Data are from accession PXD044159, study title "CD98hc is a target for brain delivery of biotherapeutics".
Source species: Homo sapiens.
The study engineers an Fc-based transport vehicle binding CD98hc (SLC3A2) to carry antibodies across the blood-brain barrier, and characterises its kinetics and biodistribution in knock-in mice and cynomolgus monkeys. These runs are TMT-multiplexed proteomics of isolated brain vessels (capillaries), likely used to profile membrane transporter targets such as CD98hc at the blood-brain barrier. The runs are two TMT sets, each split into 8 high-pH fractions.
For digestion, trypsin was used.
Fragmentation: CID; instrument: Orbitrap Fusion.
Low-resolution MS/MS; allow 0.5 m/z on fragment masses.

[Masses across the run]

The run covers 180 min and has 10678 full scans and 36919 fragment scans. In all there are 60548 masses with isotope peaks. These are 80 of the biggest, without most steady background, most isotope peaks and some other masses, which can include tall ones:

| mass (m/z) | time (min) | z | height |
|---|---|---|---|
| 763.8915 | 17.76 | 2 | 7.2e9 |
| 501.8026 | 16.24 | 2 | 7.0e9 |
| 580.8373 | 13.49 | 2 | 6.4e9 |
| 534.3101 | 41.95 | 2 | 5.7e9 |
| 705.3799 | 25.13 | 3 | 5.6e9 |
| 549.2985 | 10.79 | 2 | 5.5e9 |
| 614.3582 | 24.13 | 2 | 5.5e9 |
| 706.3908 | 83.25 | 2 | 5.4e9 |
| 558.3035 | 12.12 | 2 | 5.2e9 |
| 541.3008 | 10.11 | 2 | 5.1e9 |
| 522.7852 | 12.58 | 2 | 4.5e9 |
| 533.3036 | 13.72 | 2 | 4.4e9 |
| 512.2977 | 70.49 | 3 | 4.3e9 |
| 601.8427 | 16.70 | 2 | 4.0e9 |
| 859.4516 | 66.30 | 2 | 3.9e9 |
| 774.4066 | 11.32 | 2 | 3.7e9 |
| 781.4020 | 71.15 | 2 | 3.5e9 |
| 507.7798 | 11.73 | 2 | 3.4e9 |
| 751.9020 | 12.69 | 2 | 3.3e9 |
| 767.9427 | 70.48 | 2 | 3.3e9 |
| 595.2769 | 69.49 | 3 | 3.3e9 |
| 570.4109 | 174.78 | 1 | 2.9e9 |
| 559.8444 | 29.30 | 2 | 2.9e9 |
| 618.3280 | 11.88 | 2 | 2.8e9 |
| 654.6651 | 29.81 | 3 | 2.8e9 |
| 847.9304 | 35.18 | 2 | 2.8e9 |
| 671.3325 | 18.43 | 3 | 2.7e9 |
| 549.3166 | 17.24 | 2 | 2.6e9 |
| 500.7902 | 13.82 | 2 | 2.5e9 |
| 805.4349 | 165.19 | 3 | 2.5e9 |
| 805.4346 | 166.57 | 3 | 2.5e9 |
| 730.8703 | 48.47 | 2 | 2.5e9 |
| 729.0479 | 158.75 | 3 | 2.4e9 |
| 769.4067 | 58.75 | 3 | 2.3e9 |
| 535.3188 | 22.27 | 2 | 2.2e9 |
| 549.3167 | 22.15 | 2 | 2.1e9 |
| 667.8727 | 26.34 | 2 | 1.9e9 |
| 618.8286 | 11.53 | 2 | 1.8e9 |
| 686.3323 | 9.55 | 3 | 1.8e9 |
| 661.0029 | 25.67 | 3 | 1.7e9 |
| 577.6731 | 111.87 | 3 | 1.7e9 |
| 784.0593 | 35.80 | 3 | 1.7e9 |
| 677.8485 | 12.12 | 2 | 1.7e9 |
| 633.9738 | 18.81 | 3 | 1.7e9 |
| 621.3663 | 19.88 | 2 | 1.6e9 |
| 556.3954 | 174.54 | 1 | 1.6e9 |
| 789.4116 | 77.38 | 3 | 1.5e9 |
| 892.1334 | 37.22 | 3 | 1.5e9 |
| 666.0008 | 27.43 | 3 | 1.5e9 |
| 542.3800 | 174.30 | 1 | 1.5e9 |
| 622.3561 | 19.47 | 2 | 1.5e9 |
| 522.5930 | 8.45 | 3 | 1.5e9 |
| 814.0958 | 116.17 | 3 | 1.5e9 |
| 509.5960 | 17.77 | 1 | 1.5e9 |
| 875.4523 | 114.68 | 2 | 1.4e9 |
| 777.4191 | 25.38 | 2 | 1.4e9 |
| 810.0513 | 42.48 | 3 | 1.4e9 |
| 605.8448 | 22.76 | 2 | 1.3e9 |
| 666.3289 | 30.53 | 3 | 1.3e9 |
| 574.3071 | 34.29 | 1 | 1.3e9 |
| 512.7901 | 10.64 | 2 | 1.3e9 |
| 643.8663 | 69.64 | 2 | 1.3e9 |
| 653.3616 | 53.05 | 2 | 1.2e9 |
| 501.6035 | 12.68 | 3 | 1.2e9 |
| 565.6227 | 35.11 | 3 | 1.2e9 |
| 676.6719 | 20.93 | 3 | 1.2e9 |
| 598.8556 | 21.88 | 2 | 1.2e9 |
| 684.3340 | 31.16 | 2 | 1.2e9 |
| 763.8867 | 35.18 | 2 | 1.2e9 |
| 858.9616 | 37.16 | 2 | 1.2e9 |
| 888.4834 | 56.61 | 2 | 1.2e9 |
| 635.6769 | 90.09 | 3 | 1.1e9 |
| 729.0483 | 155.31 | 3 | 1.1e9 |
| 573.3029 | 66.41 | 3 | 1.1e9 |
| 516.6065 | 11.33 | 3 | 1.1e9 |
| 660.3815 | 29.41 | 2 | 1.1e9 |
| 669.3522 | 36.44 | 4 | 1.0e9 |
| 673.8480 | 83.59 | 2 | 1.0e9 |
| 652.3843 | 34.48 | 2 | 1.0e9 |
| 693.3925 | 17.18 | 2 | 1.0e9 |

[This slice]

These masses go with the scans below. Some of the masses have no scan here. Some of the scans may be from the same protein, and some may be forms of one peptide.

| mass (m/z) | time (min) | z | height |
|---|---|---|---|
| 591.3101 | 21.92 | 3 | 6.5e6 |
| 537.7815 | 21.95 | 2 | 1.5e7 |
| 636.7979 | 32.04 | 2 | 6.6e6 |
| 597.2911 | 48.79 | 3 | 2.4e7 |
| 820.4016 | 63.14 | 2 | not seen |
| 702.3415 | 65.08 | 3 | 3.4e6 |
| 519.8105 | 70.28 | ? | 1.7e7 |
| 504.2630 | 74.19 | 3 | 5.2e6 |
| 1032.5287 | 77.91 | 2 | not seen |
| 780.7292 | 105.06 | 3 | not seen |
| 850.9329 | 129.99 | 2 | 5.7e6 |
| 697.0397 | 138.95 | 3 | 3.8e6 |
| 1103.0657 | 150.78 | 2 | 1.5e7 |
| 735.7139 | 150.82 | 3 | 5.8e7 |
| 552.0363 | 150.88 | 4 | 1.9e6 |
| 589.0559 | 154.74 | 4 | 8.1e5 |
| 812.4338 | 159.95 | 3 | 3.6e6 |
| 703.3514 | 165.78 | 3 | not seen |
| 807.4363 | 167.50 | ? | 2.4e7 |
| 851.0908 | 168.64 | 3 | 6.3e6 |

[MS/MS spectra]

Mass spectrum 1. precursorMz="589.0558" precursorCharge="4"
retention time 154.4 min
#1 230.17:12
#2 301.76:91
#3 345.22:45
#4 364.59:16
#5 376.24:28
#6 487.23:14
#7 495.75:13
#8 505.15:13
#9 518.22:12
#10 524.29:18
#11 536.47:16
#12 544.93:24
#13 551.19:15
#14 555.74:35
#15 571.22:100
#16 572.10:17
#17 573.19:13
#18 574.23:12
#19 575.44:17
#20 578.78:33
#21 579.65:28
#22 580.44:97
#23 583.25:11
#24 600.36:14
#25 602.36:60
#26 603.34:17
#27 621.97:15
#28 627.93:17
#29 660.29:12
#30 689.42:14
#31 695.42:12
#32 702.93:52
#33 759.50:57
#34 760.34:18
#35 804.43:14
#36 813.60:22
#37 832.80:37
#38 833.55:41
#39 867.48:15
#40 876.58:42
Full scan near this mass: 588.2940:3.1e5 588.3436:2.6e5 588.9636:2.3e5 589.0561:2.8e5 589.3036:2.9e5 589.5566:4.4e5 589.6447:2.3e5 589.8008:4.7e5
Leading candidate: [+229.1629]-EQLQDM[+15.9949]GLEDLFSPEK[+229.1629] - 90%
Fragment ions: 301.76 y3++, 345.22 y4++, 376.24 y1, 487.23 b2, 505.15 y2, 583.25 b3-NH3, 600.36 b3, 602.36 y3, 603.34 y3 13C, 689.42 y4, 702.93 b10++, 759.50 b11++, 813.60 y12++, 832.80 b12++, 867.48 b13-H2O++, 876.58 b13++

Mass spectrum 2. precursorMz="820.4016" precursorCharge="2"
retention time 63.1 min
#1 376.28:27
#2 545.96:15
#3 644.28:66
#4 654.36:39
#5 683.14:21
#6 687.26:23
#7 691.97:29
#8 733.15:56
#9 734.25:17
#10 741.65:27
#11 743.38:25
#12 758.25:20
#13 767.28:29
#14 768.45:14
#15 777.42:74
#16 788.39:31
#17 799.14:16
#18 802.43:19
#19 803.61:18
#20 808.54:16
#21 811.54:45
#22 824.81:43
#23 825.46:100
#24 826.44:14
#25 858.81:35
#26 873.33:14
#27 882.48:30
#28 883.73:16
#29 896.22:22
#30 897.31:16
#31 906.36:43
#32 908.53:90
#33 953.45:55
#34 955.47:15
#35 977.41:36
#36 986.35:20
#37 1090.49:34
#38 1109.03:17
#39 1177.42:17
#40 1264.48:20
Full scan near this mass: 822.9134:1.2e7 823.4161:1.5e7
Leading candidate: WAEYHADIYDK[+229.1629] - 99%
Fragment ions: 376.28 y1, 545.96 y7++, 654.36 y3, 687.26 b5, 691.97 y9++, 758.25 b6, 767.28 y4, 768.45 y4 13C, 811.54 precursor-H2O++, 873.33 b7, 882.48 y5, 953.45 y6, 986.35 b8, 1090.49 y7, 1264.48 b10

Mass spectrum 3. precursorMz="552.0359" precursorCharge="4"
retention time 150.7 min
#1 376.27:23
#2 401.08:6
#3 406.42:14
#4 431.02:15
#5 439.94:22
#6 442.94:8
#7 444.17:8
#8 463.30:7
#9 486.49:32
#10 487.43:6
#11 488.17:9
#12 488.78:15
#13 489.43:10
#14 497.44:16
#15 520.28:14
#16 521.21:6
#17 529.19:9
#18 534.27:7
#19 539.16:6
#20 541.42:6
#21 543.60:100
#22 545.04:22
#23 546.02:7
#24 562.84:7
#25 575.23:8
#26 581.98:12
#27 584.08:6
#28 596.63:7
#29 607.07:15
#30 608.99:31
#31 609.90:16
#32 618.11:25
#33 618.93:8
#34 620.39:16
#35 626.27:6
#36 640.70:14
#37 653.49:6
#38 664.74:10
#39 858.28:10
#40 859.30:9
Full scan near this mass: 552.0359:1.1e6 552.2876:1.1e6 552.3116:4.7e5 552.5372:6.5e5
Leading candidate: DDVAQTDLLQIDPNFGSK[+229.1629] - 99%
Fragment ions: 376.27 y1, 401.08 b4, 439.94 y6++, 463.30 y2, 486.49 b9++, 497.44 y7++, 520.28 y3, 521.21 y3 13C, 529.19 b5, 541.42 b10-H2O++, 607.07 b11++, 608.99 y9-H2O++, 618.11 y9++, 664.74 b12++, 858.28 b8

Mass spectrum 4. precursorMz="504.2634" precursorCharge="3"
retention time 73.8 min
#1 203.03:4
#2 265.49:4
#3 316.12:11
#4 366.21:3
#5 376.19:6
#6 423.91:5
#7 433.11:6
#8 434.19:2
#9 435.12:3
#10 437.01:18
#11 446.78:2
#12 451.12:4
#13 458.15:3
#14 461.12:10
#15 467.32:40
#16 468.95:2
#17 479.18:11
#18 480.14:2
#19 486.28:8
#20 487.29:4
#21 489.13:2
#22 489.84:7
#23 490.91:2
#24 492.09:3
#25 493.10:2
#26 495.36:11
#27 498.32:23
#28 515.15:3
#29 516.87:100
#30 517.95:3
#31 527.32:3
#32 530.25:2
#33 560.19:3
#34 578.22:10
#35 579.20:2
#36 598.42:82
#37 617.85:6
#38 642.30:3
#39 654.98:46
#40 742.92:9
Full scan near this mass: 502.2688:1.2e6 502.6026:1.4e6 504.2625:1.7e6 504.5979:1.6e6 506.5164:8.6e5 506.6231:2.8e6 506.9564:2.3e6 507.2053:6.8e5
Leading candidate: SDLYVSDAFHK[+229.1629] - 99%
Fragment ions: 203.03 b2, 316.12 b3, 366.21 y4++, 376.19 y1, 423.91 y5++, 437.01 y9+++, 461.12 b4-H2O, 467.32 y6++, 479.18 b4, 480.14 b4 13C, 495.36 y2-H2O, 498.32 precursor-H2O+++, 516.87 y7++, 578.22 b5, 579.20 b5 13C, 598.42 y8++, 654.98 y9++

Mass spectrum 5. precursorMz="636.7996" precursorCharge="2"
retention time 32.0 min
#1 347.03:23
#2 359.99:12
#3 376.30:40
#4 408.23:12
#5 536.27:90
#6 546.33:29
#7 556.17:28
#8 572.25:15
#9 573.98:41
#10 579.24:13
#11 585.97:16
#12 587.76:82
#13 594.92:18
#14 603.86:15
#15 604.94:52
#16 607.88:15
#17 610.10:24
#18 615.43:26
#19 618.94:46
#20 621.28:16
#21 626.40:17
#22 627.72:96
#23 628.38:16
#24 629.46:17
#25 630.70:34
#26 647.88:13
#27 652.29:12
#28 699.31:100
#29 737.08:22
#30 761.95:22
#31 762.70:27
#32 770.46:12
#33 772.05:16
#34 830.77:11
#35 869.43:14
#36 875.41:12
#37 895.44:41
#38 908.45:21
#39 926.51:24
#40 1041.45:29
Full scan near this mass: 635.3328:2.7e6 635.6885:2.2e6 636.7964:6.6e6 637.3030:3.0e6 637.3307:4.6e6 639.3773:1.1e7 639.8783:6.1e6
Leading candidate: C[+57.0215]ADGGLYC[+57.0215]K[+229.1629] - 99%
Fragment ions: 347.03 b3, 376.30 y1, 536.27 y2, 556.17 b6-H2O, 627.72 precursor-H2O++, 699.31 y3, 869.43 y5, 908.45 y6-H2O, 926.51 y6, 1041.45 y7

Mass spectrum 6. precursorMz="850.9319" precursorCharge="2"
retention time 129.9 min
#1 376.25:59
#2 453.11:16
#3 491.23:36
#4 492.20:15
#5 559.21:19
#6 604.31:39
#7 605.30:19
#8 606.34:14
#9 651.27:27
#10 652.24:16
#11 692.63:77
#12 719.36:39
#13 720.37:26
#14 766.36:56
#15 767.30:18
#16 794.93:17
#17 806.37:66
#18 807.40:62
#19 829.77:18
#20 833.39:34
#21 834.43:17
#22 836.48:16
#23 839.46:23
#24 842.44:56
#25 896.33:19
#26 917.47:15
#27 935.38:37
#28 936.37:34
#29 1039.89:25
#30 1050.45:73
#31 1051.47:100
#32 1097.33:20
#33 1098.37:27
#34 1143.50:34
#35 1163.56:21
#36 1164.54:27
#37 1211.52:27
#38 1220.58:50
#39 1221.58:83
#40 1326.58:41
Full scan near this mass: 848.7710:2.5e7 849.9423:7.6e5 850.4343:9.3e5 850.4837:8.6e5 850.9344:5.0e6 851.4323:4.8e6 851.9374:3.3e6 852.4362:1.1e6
Leading candidate: LGFYGLDESDLDK[+229.1629] - 99%
Fragment ions: 376.25 y1, 453.11 a4, 491.23 y2, 492.20 y2 13C, 604.31 y3, 605.30 y3 13C, 651.27 b6, 692.63 y10++, 719.36 y4, 766.36 b7, 767.30 b7 13C, 806.37 y5, 917.47 y6-H2O, 935.38 y6, 1050.45 y7, 1097.33 b10, 1163.56 y8, 1220.58 y9

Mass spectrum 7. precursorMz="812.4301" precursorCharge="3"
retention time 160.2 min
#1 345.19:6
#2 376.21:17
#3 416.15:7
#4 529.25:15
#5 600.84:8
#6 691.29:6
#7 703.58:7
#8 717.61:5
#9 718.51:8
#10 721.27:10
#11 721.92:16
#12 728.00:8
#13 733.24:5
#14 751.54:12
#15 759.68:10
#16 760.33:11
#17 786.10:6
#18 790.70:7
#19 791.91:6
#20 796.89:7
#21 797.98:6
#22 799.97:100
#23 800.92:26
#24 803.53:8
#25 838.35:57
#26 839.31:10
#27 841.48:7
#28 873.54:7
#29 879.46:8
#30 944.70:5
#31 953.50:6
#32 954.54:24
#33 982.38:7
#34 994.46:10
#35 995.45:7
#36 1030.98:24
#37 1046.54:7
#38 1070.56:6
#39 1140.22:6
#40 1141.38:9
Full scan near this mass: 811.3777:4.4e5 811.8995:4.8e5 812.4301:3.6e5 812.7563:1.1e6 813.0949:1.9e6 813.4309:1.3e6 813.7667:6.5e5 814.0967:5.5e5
Leading candidate: [+229.1629]-DDVAQTDLLQIDPN[+0.9840]FGSK[+229.1629] - 50%
Fragment ions: 345.19 b1, 376.21 y1, 600.84 b9++, 721.27 b11++, 841.48 b6-H2O, 879.46 y6, 994.46 y7, 995.45 y7 13C, 1030.98 b17++, 1070.56 b8-NH3

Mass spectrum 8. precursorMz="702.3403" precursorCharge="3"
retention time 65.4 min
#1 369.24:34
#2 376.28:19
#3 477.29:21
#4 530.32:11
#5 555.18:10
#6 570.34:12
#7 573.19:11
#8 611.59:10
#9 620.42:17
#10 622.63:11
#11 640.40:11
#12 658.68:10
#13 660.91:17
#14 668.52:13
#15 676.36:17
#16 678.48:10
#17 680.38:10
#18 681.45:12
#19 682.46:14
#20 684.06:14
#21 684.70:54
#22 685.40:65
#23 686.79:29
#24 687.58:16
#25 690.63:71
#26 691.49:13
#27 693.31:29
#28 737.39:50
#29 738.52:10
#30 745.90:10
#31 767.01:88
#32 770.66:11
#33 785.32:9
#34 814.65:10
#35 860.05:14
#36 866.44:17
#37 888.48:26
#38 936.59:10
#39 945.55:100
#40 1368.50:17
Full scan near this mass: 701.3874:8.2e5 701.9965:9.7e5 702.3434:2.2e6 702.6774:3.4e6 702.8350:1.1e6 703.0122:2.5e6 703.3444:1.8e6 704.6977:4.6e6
Leading candidate: SQNGGEPDFHAVEPYTK[+229.1629] - 99%
Fragment ions: 369.24 y4++, 376.28 y1, 477.29 y2, 555.18 b6-H2O, 573.19 b6, 620.42 b12++, 640.40 y3, 660.91 y9++, 684.70 b13++, 737.39 y4, 738.52 y4 13C, 767.01 y11++, 785.32 b8, 814.65 b15++, 860.05 y13++, 866.44 y5, 888.48 y14++, 936.59 y15-H2O++, 945.55 y15++, 1368.50 b13

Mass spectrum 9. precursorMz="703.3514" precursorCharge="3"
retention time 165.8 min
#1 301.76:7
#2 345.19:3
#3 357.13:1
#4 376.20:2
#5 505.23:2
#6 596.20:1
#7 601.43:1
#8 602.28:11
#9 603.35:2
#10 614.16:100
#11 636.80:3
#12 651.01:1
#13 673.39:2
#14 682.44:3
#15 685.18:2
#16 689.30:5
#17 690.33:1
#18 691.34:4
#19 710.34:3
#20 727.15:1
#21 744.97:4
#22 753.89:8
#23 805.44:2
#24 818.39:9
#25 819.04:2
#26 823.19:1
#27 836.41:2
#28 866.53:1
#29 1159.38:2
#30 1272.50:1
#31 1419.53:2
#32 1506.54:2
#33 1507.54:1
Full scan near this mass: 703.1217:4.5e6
Against scan 1, the neutral mass is about 245.16 Da lighter. Shared peaks include that scan's y1, y2, y3, y3++, y4 and y4++. Moved by the same mass, divided by the ion's charge: that scan's b11++ to 636.80, b12++ to 710.34, b13++ to 753.89.
Leading candidate: EQLQDMGLEDLFSPEK[+229.1629] - 99%
Fragment ions: 301.76 y3++, 345.19 y4++, 376.20 y1, 505.23 y2, 602.28 y3, 603.35 y3 13C, 614.16 b5, 636.80 b11++, 682.44 y10++, 689.30 y4, 690.33 y4 13C, 710.34 b12++, 744.97 b13-H2O++, 753.89 b13++, 818.39 y5-H2O, 836.41 y5, 1159.38 b10, 1272.50 b11, 1419.53 b12, 1506.54 b13, 1507.54 b13 13C

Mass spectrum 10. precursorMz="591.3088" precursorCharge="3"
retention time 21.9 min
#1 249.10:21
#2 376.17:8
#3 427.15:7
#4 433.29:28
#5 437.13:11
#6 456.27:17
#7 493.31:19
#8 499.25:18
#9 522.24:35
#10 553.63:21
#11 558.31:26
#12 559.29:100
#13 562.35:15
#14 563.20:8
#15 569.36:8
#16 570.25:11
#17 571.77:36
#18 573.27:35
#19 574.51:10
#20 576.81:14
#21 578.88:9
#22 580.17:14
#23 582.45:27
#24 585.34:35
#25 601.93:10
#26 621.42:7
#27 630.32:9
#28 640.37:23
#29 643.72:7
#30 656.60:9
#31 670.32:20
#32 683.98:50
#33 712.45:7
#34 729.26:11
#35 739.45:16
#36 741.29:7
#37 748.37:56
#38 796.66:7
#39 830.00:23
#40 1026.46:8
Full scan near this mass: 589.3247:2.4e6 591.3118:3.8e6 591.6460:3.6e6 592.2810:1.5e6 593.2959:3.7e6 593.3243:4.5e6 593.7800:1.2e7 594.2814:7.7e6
Leading candidate: IYESHVGISSHEGK[+229.1629] - 99%
Fragment ions: 249.10 a2, 376.17 y1, 433.29 y2, 456.27 y11+++, 493.31 b4, 522.24 y8++, 553.63 y13+++, 562.35 y3, 571.77 y9++, 585.34 precursor-H2O+++, 630.32 b5, 640.37 y10++, 670.32 b12++, 683.98 y11++, 729.26 b6, 739.45 y12-H2O++, 748.37 y12++, 830.00 y13++, 1026.46 y8-NH3

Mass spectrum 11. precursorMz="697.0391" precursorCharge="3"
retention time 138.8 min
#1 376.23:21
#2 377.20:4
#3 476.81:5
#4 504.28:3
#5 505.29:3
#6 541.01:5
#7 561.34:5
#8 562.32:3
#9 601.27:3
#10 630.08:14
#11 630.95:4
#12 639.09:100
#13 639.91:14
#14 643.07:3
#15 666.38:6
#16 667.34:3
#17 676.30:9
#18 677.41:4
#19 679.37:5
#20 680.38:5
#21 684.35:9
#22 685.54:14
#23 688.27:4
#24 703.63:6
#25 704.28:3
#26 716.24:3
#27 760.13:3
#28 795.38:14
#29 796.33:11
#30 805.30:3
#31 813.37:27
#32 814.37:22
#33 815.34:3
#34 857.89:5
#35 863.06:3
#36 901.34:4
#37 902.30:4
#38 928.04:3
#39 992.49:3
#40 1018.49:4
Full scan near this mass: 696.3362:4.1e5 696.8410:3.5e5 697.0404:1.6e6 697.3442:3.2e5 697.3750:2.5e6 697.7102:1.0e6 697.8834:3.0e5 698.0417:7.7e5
Leading candidate: LTVADALEPVQFEDGQK[+229.1629] - 99%
Fragment ions: 376.23 y1, 377.20 y1 13C, 476.81 y6++, 504.28 y2, 561.34 y3, 630.08 y9-H2O++, 639.09 y9++, 666.38 b7-H2O, 676.30 y4, 677.41 y4 13C, 684.35 b7, 795.38 y12++ or b8-H2O, 805.30 y5, 813.37 b8

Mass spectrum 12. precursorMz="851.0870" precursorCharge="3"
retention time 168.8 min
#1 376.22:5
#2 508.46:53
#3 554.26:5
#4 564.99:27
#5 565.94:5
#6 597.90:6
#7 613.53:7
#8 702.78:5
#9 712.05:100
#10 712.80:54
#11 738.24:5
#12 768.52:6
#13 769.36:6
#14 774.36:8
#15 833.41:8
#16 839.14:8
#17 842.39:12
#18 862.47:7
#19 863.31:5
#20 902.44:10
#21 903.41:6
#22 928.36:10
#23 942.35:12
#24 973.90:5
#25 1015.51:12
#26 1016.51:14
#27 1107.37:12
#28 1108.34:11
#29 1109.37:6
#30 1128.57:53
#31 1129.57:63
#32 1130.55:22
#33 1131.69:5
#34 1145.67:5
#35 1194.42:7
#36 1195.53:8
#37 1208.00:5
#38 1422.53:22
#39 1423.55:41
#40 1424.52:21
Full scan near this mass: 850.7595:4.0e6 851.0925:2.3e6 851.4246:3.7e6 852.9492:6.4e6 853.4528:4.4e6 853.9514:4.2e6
Leading candidate: [+229.1629]-LQTTDN[+0.9840]LLPMSPEEFDEVSR - 50%; or [+229.1629]-LQ[+0.9840]TTDNLLPMSPEEFDEVSR - 30%
The site of the modification is ambiguous.
Fragment ions for the first candidate: 597.90 y10++, 702.78 y12-H2O++, 712.05 y12++, 768.52 y13++, 903.41 b6, 973.90 b15++, 1016.51 b7, 1107.37 y9, 1129.57 b8, 1130.55 b8 13C, 1145.67 b18++, 1194.42 y10, 1422.53 y12

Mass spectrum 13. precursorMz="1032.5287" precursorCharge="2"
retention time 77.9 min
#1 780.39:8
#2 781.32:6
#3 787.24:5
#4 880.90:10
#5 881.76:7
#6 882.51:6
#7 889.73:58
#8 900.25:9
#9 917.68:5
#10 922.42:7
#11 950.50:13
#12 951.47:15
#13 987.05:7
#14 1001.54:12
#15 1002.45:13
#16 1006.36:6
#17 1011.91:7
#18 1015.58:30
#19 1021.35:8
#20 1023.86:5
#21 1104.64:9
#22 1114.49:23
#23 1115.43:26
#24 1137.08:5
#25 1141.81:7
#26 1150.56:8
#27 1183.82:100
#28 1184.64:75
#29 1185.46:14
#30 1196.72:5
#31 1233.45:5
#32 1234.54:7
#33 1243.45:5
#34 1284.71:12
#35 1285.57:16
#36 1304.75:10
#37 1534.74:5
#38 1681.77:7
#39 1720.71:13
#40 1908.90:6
Leading candidate: unassigned

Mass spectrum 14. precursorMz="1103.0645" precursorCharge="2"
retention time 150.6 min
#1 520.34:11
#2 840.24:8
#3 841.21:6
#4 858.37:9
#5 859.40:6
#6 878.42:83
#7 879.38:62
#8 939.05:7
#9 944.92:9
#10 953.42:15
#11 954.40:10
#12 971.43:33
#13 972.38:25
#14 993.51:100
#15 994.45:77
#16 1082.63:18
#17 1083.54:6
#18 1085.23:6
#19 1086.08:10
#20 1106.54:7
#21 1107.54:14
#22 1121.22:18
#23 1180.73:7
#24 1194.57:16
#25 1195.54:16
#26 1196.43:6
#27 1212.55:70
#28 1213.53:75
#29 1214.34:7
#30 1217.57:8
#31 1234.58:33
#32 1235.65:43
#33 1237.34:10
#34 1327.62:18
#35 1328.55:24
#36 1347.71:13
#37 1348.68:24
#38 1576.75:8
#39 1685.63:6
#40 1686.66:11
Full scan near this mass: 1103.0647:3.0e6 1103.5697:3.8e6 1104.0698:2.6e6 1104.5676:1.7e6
Leading candidate: DDVAQTDLLQIDPNFGSK[+229.1629] - 90%
Fragment ions: 520.34 y3, 840.24 b8-H2O, 858.37 b8, 878.42 y6, 953.42 b9-H2O, 971.43 b9, 972.38 b9 13C, 993.51 y7, 994.45 y7 13C, 1106.54 y8, 1194.57 b11-H2O, 1195.54 b11-NH3, 1196.43 b11-NH3 13C, 1212.55 b11, 1217.57 y9-NH3, 1234.58 y9, 1327.62 b12, 1347.71 y10, 1685.63 b15

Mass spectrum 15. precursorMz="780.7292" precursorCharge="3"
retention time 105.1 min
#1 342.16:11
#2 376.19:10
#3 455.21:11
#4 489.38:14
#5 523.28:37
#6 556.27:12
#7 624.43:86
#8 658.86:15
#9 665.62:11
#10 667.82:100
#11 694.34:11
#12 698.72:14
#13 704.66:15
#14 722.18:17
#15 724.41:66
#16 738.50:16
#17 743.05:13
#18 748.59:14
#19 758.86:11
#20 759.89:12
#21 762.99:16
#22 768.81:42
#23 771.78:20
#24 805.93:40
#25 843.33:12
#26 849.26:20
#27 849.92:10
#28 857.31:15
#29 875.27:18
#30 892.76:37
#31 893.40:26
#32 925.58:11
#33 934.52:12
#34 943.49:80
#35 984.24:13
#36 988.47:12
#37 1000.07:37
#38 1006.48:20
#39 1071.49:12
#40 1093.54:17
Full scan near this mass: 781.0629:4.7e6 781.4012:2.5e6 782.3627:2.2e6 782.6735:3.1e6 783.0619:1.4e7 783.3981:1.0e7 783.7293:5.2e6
Leading candidate: DLLLTSSYLSDSGSTGEHTK[+229.1629] - 99%
Fragment ions: 342.16 b3, 376.19 y1, 455.21 b4, 523.28 y8++, 556.27 b5, 624.43 y10++, 667.82 y11++, 724.41 y12++, 805.93 y13++, 849.26 y14++, 892.76 y15++, 893.40 b8, 934.52 y16-H2O++, 943.49 y16++, 988.47 y7, 1000.07 y17++, 1006.48 b9, 1093.54 b10

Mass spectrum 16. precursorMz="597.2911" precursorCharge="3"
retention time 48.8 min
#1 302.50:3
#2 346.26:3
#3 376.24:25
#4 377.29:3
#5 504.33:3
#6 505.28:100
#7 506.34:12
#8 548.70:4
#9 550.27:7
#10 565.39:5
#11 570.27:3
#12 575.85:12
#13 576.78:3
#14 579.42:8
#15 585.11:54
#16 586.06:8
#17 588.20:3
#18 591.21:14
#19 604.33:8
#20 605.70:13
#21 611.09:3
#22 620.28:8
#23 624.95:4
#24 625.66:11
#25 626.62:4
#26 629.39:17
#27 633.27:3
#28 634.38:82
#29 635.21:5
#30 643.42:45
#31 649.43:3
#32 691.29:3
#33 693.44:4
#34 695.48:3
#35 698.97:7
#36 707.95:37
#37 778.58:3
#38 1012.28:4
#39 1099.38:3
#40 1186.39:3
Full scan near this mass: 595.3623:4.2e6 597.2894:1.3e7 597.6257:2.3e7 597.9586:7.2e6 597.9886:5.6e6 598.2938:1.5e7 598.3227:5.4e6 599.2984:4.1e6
Leading candidate: YQSHDYAFSSVEK[+229.1629] - 70%
Fragment ions: 346.26 y4++, 376.24 y1, 377.29 y1 13C, 505.28 y2, 506.34 y2 13C, 550.27 b9++, 585.11 b10-H2O++ or b10-NH3++, 591.21 precursor-H2O+++, 604.33 y3, 634.38 b11-H2O++, 643.42 b11++, 691.29 y4, 707.95 b12++, 778.58 y5, 1012.28 b8, 1099.38 b9, 1186.39 b10

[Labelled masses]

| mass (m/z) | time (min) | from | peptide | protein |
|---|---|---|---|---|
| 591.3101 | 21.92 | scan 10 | IYESHVGISSHEGK[+229.1629] | GBE1 |
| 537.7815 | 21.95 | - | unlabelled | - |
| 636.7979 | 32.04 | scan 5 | C[+57.0215]ADGGLYC[+57.0215]K[+229.1629] | GBE1 |
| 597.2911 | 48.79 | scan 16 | YQSHDYAFSSVEK[+229.1629] (uncertain) | PCYOX1, if the peptide is right |
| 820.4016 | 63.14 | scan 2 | WAEYHADIYDK[+229.1629] | PHPT1 |
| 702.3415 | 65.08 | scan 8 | SQNGGEPDFHAVEPYTK[+229.1629] | STAT1 |
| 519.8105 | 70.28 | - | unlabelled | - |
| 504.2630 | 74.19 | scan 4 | SDLYVSDAFHK[+229.1629] | SERPINC1 of Bos taurus, a contaminant |
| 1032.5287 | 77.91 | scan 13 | unlabelled | - |
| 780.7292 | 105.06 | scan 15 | DLLLTSSYLSDSGSTGEHTK[+229.1629] | SLC3A2 |
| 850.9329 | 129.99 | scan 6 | LGFYGLDESDLDK[+229.1629] | OGDH |
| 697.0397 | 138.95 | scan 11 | LTVADALEPVQFEDGQK[+229.1629] | PRKAR1A |
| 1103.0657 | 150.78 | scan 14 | DDVAQTDLLQIDPNFGSK[+229.1629] | SLC3A2 |
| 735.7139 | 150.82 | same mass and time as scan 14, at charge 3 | DDVAQTDLLQIDPNFGSK[+229.1629] | SLC3A2 |
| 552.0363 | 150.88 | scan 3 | DDVAQTDLLQIDPNFGSK[+229.1629] | SLC3A2 |
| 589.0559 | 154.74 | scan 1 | [+229.1629]-EQLQDM[+15.9949]GLEDLFSPEK[+229.1629] | SERPINC1 of Bos taurus, a contaminant |
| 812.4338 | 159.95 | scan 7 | [+229.1629]-DDVAQTDLLQIDPN[+0.9840]FGSK[+229.1629] (uncertain) | SLC3A2, if the peptide is right |
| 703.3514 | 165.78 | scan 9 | EQLQDMGLEDLFSPEK[+229.1629] | SERPINC1 of Bos taurus, a contaminant |
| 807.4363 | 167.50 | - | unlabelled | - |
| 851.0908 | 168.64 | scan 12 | [+229.1629]-LQTTDN[+0.9840]LLPMSPEEFDEVSR (uncertain) | STAT1, if the peptide is right |

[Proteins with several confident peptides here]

- Scans 1, 4 and 9: 2 peptides of Antithrombin-III (SERPINC1, P41361, Bos taurus), a common contaminant. These scans cover residues 366-381 and 393-403 of its 465 residues.
- Scans 3, 14 and 15: 2 peptides of Amino acid transporter heavy chain SLC3A2 (SLC3A2, P08195). These scans cover residues 270-287 and 397-416 of its 630 residues. Scan 7 may belong here too.
- Scans 5 and 10: 2 peptides of 1,4-alpha-glucan-branching enzyme (GBE1, Q04446). These scans cover residues 81-89 and 199-212 of its 702 residues.